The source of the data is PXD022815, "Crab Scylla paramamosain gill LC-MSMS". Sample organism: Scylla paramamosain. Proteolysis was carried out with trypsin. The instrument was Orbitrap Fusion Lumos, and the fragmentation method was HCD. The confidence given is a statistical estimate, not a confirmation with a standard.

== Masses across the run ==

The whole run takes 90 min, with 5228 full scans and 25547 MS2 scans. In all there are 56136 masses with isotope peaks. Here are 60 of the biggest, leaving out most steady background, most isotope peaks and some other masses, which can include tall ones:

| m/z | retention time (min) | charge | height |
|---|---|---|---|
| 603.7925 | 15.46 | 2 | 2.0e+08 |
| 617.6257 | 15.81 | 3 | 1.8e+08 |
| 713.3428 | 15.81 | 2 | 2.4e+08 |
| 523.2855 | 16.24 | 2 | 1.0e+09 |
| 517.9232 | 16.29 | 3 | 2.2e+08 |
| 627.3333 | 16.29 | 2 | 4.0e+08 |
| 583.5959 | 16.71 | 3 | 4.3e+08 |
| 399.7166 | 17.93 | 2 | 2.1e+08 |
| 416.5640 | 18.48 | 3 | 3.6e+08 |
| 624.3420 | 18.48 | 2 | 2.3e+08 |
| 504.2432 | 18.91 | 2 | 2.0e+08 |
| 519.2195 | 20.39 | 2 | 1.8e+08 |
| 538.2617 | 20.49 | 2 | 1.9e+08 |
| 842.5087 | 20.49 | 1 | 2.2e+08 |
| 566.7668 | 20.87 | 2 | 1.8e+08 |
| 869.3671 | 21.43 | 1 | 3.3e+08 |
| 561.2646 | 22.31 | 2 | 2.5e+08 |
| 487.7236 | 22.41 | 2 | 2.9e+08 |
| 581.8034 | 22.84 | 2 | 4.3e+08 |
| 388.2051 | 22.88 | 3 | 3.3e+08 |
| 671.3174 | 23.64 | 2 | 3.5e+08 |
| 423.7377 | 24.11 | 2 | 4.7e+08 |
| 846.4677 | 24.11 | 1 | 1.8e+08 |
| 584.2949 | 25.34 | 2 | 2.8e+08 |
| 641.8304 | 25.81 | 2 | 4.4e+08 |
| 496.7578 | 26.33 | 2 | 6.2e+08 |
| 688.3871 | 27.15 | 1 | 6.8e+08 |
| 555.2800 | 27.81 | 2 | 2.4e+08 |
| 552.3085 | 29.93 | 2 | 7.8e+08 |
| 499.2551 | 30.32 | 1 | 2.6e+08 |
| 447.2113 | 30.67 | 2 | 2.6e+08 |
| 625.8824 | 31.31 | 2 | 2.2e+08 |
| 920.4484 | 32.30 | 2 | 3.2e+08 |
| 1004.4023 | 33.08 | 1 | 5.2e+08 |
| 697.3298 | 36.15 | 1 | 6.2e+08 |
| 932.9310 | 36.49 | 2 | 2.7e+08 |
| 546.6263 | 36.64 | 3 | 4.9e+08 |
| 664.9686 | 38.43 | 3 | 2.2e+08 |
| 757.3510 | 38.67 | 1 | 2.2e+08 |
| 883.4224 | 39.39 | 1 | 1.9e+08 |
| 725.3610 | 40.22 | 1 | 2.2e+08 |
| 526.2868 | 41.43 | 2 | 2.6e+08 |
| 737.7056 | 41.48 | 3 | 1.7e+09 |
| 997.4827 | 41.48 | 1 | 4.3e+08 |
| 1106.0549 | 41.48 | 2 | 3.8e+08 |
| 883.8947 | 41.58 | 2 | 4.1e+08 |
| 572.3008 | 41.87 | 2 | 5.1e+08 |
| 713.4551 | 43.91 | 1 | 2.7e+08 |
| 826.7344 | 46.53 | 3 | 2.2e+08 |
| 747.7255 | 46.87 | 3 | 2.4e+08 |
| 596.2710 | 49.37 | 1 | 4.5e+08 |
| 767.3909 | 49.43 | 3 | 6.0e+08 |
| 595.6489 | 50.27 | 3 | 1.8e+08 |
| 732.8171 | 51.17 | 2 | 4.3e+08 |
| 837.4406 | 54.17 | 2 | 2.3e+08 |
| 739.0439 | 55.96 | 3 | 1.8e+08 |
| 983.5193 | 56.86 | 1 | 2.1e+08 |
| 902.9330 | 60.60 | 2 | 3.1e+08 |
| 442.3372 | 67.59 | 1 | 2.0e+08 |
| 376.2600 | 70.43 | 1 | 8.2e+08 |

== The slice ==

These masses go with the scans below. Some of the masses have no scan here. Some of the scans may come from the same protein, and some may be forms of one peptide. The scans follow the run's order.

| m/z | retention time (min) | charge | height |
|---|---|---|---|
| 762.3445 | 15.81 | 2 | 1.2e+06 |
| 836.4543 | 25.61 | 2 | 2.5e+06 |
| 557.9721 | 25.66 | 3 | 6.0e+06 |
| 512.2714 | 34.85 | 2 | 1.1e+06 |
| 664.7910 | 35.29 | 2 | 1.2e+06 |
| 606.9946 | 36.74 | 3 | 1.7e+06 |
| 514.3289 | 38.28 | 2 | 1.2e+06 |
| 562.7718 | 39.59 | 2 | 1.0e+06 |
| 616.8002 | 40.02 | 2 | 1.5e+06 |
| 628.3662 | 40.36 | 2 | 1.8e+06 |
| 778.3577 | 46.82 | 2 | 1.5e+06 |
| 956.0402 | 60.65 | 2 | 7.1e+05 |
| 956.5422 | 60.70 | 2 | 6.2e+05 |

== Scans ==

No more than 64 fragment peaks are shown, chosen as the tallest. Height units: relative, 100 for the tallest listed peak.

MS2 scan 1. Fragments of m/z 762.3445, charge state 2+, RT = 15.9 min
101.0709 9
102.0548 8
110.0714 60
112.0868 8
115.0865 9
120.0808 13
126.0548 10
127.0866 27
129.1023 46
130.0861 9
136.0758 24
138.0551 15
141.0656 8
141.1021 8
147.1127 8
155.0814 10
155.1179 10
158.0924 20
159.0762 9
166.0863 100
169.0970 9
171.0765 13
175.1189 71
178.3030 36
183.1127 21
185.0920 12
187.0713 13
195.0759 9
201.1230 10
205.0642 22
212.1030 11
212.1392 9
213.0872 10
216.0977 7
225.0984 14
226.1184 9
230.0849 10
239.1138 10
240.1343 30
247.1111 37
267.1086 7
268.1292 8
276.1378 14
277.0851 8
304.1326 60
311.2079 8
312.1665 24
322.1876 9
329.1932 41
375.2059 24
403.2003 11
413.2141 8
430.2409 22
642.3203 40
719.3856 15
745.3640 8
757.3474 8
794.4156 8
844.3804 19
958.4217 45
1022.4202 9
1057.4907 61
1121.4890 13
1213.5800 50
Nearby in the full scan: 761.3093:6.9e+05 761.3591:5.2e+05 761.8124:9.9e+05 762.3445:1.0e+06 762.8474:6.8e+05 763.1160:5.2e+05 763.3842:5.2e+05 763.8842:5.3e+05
Best hit: VM[Oxidation]GVVNSDM[Oxidation]ETPGR (0.99)
From: Bifunctional lysine-specific demethylase and histidyl-hydroxylase (O3P69_003680, A0AAW0UI62)
Marked peaks:
  175.1189 y1
  329.1932 y3
  430.2409 y4
  1022.4202 y9
  1121.4890 y10
  247.1111 b2
  304.1326 b3
  403.2003 b4
  158.0924 y1-NH3
  312.1665 y3-NH3
  413.2141 y4-NH3
  642.3203 y6-CH4SO
  757.3474 y7-CH4SO
  844.3804 y8-CH4SO
  958.4217 y9-CH4SO
  1057.4907 y10-CH4SO
  1213.5800 y12-CH4SO
  183.1127 b2-CH4SO
  240.1343 b3-CH4SO
  276.1378 a3
  375.2059 a4
  102.0548 immonium E
  112.0868 immonium R-NH3

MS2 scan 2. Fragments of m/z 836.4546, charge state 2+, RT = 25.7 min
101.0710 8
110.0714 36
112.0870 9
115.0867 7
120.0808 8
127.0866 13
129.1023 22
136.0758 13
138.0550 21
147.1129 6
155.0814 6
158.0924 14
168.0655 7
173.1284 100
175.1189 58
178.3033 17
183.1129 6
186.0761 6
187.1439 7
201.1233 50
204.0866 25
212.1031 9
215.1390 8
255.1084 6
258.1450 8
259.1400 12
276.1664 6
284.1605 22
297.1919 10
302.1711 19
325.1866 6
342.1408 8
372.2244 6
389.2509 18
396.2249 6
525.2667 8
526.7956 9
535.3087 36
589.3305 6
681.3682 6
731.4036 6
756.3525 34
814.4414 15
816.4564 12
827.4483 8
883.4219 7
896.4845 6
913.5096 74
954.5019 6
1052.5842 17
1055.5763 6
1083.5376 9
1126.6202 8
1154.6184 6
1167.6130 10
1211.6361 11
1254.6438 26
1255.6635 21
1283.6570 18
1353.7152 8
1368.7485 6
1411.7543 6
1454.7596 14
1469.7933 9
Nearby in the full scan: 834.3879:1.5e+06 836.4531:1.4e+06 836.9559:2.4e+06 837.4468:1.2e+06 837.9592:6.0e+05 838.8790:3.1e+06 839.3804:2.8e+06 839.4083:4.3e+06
Best hit: TVTVSDRPGGIAELTR (0.99)
From: L-serine deaminase (O3P69_003693, A0AAW0UG80)
Marked peaks:
  175.1189 y1
  276.1664 y2
  389.2509 y3
  589.3305 y5
  816.4564 y8
  913.5096 y9
  535.3087 y10^2
  201.1233 b2
  302.1711 b3
  1154.6184 b12
  1283.6570 b13
  158.0924 y1-NH3
  259.1400 y2-NH3
  372.2244 y3-NH3
  896.4845 y9-NH3
  1052.5842 y10-NH3
  526.7956 y10-NH3^2
  1167.6130 y11-NH3
  1254.6438 y12-NH3
  1353.7152 y13-NH3
  1454.7596 y14-NH3
  183.1129 b2-H2O
  284.1605 b3-H2O
  173.1284 a2
  1126.6202 a12
  1255.6635 a13
  827.4483 parent-H2O^2
  127.0866 int(PG-CO)
  155.0814 int(PG)
  187.1439 int(LT-CO)
  212.1031 int(PGG)
  215.1390 int(LT)
  325.1866 int(PGGI)
  396.2249 int(PGGIA)
  525.2667 int(PGGIAE)
  112.0870 immonium R-NH3

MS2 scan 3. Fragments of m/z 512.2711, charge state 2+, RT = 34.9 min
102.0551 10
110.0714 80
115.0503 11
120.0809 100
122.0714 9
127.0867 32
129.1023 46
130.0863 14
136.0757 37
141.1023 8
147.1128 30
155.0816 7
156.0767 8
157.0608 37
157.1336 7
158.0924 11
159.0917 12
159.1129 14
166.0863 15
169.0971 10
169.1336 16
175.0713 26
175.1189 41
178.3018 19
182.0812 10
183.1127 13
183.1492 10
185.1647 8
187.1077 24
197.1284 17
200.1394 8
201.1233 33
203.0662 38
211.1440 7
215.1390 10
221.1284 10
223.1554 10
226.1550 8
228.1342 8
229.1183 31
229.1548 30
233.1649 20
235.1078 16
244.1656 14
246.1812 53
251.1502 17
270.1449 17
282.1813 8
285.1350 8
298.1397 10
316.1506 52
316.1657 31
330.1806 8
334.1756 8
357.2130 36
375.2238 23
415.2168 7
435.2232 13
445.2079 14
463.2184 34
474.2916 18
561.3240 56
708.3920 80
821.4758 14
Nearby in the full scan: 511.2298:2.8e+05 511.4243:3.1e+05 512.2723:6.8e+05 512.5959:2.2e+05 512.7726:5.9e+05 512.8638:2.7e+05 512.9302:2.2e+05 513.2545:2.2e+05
Best hit: SDIFSVEVK (0.99)
From: L-serine deaminase (O3P69_003693, A0AAW0UG80)
Marked peaks:
  147.1128 y1
  246.1812 y2
  375.2238 y3
  474.2916 y4
  561.3240 y5
  708.3920 y6
  821.4758 y7
  203.0662 b2
  316.1506 b3
  463.2184 b4
  129.1023 y1-H2O
  130.0863 y1-NH3
  229.1548 y2-NH3
  357.2130 y3-H2O
  298.1397 b3-H2O
  445.2079 b4-H2O
  175.0713 a2
  435.2232 a4
  159.1129 int(SV-CO)
  169.0971 int(SV-H2O)
  187.1077 int(SV)
  201.1233 int(DI-CO)
  229.1183 int(DI)
  235.1078 int(FS)
  316.1657 int(FSV-H2O)
  334.1756 int(FSV)
  415.2168 int(SVEV)
  102.0551 immonium E
  120.0809 immonium F

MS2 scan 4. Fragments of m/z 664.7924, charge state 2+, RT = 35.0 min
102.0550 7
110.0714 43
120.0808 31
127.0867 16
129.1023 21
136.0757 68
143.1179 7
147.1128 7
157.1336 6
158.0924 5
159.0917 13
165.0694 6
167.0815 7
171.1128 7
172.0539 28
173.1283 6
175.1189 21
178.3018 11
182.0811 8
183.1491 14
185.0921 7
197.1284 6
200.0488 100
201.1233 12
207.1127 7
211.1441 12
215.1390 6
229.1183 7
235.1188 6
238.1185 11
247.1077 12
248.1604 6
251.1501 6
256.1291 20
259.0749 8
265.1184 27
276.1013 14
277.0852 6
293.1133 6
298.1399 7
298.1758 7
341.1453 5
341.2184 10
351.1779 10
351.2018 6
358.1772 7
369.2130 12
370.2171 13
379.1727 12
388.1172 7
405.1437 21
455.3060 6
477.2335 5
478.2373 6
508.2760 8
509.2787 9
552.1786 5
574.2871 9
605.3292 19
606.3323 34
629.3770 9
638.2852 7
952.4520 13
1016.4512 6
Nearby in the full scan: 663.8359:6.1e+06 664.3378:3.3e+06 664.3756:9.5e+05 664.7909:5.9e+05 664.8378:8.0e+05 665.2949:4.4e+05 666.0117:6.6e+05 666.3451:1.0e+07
Best hit: unknown

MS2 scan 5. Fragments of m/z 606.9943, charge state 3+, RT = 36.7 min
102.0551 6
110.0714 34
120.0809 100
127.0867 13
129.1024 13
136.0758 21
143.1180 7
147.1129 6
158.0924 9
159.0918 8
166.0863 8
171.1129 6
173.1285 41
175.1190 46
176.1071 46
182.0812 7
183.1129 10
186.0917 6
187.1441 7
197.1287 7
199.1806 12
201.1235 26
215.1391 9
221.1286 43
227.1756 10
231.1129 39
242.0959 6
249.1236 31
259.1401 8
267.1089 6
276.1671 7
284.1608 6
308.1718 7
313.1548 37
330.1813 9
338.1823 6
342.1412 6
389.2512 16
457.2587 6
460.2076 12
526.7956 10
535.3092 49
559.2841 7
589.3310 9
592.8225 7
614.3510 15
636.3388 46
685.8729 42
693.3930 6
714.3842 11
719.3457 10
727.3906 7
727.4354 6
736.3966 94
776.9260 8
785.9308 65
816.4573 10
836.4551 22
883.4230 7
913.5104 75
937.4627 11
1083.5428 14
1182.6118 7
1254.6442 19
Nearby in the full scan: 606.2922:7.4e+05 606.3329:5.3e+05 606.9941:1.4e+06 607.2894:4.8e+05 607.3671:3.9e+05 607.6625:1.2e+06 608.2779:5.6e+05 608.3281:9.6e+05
Relative to scan 2, the neutral mass is about 147.07 Da heavier. The peaks in common include that scan's y1, y2, y3, y5, y8, y9 and y10^2.
Best hit: FTVTVSDRPGGIAELTR (0.99)
From: L-serine deaminase (O3P69_003693, A0AAW0UG80)
Marked peaks:
  175.1190 y1
  276.1671 y2
  389.2512 y3
  589.3310 y5
  816.4573 y8
  913.5104 y9
  457.2587 y9^2
  535.3092 y10^2
  592.8225 y11^2
  636.3388 y12^2
  685.8729 y13^2
  736.3966 y14^2
  785.9308 y15^2
  836.4551 y16^2
  249.1236 b2
  559.2841 b11^2
  158.0924 y1-NH3
  259.1401 y2-NH3
  526.7956 y10-NH3^2
  1254.6442 y12-NH3
  727.3906 y14-H2O^2
  776.9260 y15-H2O^2
  231.1129 b2-H2O
  330.1813 b3-H2O
  221.1286 a2
  143.1180 int(GI-CO)
  171.1129 int(GI)
  173.1285 int(TV-CO)
  183.1129 int(TV-H2O)
  187.1441 int(LT-CO)
  197.1287 int(LT-H2O)
  201.1235 int(TV)
  215.1391 int(LT)
  102.0551 immonium E
  120.0809 immonium F

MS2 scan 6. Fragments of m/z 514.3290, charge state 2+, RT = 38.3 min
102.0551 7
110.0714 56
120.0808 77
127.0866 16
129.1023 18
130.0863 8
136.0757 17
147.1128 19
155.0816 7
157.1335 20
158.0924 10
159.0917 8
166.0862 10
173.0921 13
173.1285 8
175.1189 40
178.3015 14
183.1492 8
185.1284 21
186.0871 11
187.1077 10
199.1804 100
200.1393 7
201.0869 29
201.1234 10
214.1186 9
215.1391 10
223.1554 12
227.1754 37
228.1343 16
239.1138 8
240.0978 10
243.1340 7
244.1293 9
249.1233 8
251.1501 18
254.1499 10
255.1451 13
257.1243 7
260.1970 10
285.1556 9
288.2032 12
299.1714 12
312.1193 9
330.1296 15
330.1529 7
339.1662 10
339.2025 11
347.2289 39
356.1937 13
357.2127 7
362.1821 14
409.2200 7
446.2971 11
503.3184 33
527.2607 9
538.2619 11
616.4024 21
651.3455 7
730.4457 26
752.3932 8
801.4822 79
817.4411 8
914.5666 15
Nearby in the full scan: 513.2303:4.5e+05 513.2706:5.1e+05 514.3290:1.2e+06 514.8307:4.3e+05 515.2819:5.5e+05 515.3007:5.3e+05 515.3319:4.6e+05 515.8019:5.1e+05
Best hit: LLANLGVSIK (0.99)
From: L-serine deaminase (O3P69_003693, A0AAW0UG80)
Marked peaks:
  147.1128 y1
  260.1970 y2
  347.2289 y3
  446.2971 y4
  503.3184 y5
  616.4024 y6
  730.4457 y7
  801.4822 y8
  914.5666 y9
  227.1754 b2
  129.1023 y1-H2O
  130.0863 y1-NH3
  357.2127 y7-NH3^2
  199.1804 a2
  244.1293 int(GVS)
  285.1556 int(NLG)
  299.1714 int(LAN)
  356.1937 int(ANLG)

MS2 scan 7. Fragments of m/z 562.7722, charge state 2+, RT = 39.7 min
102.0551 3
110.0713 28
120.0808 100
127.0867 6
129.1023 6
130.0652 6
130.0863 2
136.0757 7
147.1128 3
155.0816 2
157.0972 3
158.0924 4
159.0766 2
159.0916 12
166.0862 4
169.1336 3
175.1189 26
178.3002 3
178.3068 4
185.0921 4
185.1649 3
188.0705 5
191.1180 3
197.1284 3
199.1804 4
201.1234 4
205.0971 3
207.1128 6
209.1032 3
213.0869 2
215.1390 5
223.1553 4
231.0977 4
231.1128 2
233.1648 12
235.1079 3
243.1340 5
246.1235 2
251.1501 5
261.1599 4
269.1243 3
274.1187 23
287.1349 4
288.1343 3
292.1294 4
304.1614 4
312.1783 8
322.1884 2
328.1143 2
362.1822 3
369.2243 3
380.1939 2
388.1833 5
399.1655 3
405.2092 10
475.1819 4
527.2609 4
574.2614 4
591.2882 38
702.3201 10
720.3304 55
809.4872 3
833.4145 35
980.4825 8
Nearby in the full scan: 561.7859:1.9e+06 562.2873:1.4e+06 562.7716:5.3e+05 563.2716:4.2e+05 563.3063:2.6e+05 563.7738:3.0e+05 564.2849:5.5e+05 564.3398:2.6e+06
Best hit: GSFLEWTER (0.99)
From: Rhodanese domain-containing protein (O3P69_019062, A0AAW0T782)
Marked peaks:
  175.1189 y1
  304.1614 y2
  591.2882 y4
  833.4145 y6
  980.4825 y7
  292.1294 b3
  405.2092 b4
  720.3304 b6
  158.0924 y1-NH3
  287.1349 y2-NH3
  388.1833 y3-NH3
  574.2614 y4-NH3
  274.1187 b3-H2O
  702.3201 b6-H2O
  207.1128 int(SF-CO)
  213.0869 int(TE-H2O)
  215.1390 int(LE-CO)
  231.0977 int(TE)
  233.1648 int(FL-CO)
  235.1079 int(SF)
  243.1340 int(LE)
  261.1599 int(FL)
  288.1343 int(WT)
  102.0551 immonium E
  120.0808 immonium F
  159.0916 immonium W

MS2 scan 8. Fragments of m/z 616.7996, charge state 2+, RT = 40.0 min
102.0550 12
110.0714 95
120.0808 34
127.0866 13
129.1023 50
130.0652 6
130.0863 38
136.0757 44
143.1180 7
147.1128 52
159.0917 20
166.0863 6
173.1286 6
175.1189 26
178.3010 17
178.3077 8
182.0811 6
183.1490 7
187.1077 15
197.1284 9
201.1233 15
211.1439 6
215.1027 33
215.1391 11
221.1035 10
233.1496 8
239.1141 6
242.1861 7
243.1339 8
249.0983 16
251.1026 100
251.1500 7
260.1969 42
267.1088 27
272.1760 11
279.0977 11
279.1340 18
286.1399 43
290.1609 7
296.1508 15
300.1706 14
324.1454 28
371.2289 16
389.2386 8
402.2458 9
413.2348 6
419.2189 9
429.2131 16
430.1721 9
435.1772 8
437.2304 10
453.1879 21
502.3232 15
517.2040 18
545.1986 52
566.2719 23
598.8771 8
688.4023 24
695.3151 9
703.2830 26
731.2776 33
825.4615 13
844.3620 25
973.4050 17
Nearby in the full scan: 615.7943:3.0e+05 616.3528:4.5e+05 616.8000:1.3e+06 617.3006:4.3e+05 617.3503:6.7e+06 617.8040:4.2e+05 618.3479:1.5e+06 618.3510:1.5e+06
Best hit: DYEHWLELK (0.99)
From: L-serine deaminase (O3P69_003693, A0AAW0UG80)
Marked peaks:
  147.1128 y1
  260.1969 y2
  389.2386 y3
  502.3232 y4
  688.4023 y5
  825.4615 y6
  413.2348 y6^2
  279.0977 b2
  545.1986 b4
  731.2776 b5
  844.3620 b6
  973.4050 b7
  129.1023 y1-H2O
  130.0863 y1-NH3
  242.1861 y2-H2O
  371.2289 y3-H2O
  251.1026 a2
  517.2040 a4
  703.2830 a5
  215.1391 int(LE-CO)
  239.1141 int(EH-CO)
  243.1339 int(LE)
  249.0983 int(EH-H2O)
  267.1088 int(EH)
  272.1760 int(WL-CO)
  296.1508 int(HW-CO)
  300.1706 int(WL)
  324.1454 int(HW)
  429.2131 int(WLE)
  430.1721 int(YEH)
  435.1772 int(EHW-H2O)
  437.2304 int(HWL)
  453.1879 int(EHW)
  566.2719 int(EHWL)
  102.0550 immonium E
  110.0714 immonium H
  136.0757 immonium Y
  159.0917 immonium W

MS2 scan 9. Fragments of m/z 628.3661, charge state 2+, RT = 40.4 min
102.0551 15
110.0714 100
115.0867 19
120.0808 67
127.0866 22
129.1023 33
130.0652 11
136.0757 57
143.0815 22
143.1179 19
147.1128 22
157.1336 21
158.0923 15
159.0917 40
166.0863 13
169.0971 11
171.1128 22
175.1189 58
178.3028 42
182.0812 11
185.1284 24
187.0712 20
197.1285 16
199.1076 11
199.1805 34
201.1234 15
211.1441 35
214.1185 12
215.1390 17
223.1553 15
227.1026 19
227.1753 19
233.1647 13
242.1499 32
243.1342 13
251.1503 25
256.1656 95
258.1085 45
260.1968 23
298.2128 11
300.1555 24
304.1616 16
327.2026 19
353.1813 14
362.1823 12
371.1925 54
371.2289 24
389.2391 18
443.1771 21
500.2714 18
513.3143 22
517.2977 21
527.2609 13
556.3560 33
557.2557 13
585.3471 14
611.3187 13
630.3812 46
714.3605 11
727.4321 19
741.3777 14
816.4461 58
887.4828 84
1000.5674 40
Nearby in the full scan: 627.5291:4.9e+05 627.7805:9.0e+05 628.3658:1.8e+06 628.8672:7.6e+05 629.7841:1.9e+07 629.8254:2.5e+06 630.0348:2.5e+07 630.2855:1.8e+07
Best hit: AAILAGELQELK (0.99)
From: L-serine deaminase (O3P69_003693, A0AAW0UG80)
Marked peaks:
  147.1128 y1
  260.1968 y2
  389.2391 y3
  517.2977 y4
  630.3812 y5
  816.4461 y7
  887.4828 y8
  1000.5674 y9
  143.0815 b2
  256.1656 b3
  129.1023 y1-H2O
  371.2289 y3-H2O
  500.2714 y4-NH3
  115.0867 a2
  242.1499 int(LAG)
  258.1085 int(AGE)
  298.2128 int(AIL)
  300.1555 int(GEL)
  353.1813 int(ELQ-H2O)
  371.1925 int(ELQ)
  102.0551 immonium E

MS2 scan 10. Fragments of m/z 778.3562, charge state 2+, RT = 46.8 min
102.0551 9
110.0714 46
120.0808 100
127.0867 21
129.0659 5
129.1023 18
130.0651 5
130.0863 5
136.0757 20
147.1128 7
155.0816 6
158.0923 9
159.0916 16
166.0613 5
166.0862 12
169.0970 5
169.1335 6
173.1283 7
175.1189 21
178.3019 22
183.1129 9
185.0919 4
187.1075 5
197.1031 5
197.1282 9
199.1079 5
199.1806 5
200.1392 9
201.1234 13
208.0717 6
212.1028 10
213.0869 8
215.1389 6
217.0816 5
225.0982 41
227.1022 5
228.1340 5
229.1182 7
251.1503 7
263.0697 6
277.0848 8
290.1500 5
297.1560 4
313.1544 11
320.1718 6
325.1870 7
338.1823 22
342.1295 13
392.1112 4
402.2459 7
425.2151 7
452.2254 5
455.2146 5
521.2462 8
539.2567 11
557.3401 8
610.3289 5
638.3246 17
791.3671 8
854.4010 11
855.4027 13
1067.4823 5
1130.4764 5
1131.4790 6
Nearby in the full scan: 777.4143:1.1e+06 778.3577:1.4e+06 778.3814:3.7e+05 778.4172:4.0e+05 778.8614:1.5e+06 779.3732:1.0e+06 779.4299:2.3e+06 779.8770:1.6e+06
Best hit: SHLSNVTDM[Oxidation]EIFF (0.99)
From: L-serine deaminase (O3P69_003693, A0AAW0UG80)
Marked peaks:
  166.0862 y1
  313.1544 y2
  225.0982 b2
  338.1823 b3
  425.2151 b4
  539.2567 b5
  638.3246 b6
  854.4010 b8
  1130.4764 b10
  320.1718 b3-H2O
  521.2462 b5-H2O
  197.1031 a2
  610.3289 a6
  173.1283 int(LS-CO)
  183.1129 int(LS-H2O)
  201.1234 int(LS)
  217.0816 int(TD)
  251.1503 int(HL)
  263.0697 int(DM[Oxidation])
  277.0848 int(M[Oxidation]E)
  392.1112 int(DM[Oxidation]E)
  452.2254 int(HLSN)
  102.0551 immonium E
  110.0714 immonium H
  120.0808 immonium F
  1131.4790 b10+i

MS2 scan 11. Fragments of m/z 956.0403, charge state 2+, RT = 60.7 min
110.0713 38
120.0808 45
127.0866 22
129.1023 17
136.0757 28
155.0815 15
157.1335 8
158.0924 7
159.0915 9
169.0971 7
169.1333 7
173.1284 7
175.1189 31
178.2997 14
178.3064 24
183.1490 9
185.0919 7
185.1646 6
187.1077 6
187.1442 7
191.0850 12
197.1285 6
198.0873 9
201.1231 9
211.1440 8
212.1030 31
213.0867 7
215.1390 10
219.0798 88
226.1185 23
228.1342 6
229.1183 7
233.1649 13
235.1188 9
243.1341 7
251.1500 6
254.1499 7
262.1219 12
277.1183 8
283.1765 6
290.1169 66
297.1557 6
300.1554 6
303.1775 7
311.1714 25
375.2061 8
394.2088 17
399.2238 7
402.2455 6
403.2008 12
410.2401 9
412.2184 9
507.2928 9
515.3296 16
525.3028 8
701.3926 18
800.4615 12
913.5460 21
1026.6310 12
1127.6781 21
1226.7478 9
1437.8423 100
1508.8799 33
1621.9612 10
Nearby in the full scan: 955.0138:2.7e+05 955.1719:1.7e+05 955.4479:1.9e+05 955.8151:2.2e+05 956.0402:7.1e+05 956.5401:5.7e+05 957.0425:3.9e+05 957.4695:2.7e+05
Best hit: M[Oxidation]AAIAPNVTILVGELVGAR (0.99)
From: Nucleolar protein 58 (O3P69_006527, A0AAW0U4E9)
Marked peaks:
  175.1189 y1
  303.1775 y3
  402.2455 y4
  515.3296 y5
  701.3926 y7
  800.4615 y8
  913.5460 y9
  1026.6310 y10
  1127.6781 y11
  1226.7478 y12
  1437.8423 y14
  1508.8799 y15
  1621.9612 y16
  219.0798 b2
  290.1169 b3
  403.2008 b4
  158.0924 y1-NH3
  155.0815 b2-CH4SO
  226.1185 b3-CH4SO
  410.2401 b5-CH4SO
  507.2928 b6-CH4SO
  191.0850 a2
  262.1219 a3
  375.2061 a4
  169.0971 int(AP)
  173.1284 int(VT-CO)
  187.1442 int(TI-CO)
  197.1285 int(TI-H2O)
  201.1231 int(VT)
  212.1030 int(PN)
  215.1390 int(TI)
  228.1342 int(VGA)
  243.1341 int(EL)
  300.1554 int(GEL)
  311.1714 int(PNV)
  399.2238 int(LVGE)
  412.2184 int(PNVT)
  525.3028 int(PNVTI)

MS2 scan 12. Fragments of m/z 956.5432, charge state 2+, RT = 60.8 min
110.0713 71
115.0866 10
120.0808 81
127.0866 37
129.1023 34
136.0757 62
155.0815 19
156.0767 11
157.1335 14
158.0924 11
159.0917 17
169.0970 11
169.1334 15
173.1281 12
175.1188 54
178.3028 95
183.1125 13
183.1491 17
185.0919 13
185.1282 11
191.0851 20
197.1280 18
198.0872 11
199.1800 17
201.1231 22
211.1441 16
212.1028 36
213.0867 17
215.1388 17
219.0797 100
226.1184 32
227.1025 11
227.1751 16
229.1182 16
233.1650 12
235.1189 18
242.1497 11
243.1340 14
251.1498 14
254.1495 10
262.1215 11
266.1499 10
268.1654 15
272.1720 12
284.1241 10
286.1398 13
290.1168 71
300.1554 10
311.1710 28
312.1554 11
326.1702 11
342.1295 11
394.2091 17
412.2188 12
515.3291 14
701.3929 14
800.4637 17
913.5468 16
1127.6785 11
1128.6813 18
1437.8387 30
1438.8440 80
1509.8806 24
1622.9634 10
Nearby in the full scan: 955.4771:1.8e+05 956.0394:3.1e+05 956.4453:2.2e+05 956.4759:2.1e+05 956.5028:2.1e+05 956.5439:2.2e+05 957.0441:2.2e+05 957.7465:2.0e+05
Best hit: M[Oxidation]AAIAPNVTILVGELVGAR picked at isotope +1 (0.95)
From: Nucleolar protein 58 (O3P69_006527, A0AAW0U4E9)
Marked peaks:
  175.1188 y1
  515.3291 y5
  701.3929 y7
  800.4637 y8
  913.5468 y9
  1127.6785 y11
  1437.8387 y14
  219.0797 b2
  290.1168 b3
  158.0924 y1-NH3
  155.0815 b2-CH4SO
  226.1184 b3-CH4SO
  191.0851 a2
  262.1215 a3
  286.1398 int(VGE)
  300.1554 int(GEL)
  311.1710 int(PNV)
  412.2188 int(PNVT)
  1128.6813 y11+i
  1438.8440 y14+i

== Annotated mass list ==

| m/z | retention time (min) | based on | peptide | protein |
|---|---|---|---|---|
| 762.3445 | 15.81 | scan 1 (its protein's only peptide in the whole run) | VM[Oxidation]GVVNSDM[Oxidation]ETPGR | Bifunctional lysine-specific demethylase and histidyl-hydroxylase (A0AAW0UI62) (rests on one peptide) |
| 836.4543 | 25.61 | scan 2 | TVTVSDRPGGIAELTR | L-serine deaminase (A0AAW0UG80) |
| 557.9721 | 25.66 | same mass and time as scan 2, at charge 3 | TVTVSDRPGGIAELTR | L-serine deaminase (A0AAW0UG80) |
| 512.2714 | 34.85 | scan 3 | SDIFSVEVK | L-serine deaminase (A0AAW0UG80) |
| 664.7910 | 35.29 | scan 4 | no label | - |
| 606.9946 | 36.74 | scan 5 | FTVTVSDRPGGIAELTR | L-serine deaminase (A0AAW0UG80) |
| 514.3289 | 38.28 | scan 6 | LLANLGVSIK | L-serine deaminase (A0AAW0UG80) |
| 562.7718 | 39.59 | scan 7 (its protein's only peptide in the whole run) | GSFLEWTER | Rhodanese domain-containing protein (A0AAW0T782) (rests on one peptide) |
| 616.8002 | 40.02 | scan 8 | DYEHWLELK | L-serine deaminase (A0AAW0UG80) |
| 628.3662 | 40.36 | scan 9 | AAILAGELQELK | L-serine deaminase (A0AAW0UG80) |
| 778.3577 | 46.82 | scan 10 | SHLSNVTDM[Oxidation]EIFF | L-serine deaminase (A0AAW0UG80) |
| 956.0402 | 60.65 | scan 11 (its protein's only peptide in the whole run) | M[Oxidation]AAIAPNVTILVGELVGAR | Nucleolar protein 58 (A0AAW0U4E9) (rests on one peptide) |
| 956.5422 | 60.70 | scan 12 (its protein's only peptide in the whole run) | M[Oxidation]AAIAPNVTILVGELVGAR picked at isotope +1 | Nucleolar protein 58 (A0AAW0U4E9) (rests on one peptide) |

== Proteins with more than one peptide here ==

- Scans 2, 3, 5, 6, 8, 9 and 10: 7 peptides of L-serine deaminase (O3P69_003693, A0AAW0UG80). These scans cover residues 8-20, 264-275, 310-336, 347-355 and 362-370 of its 396 residues.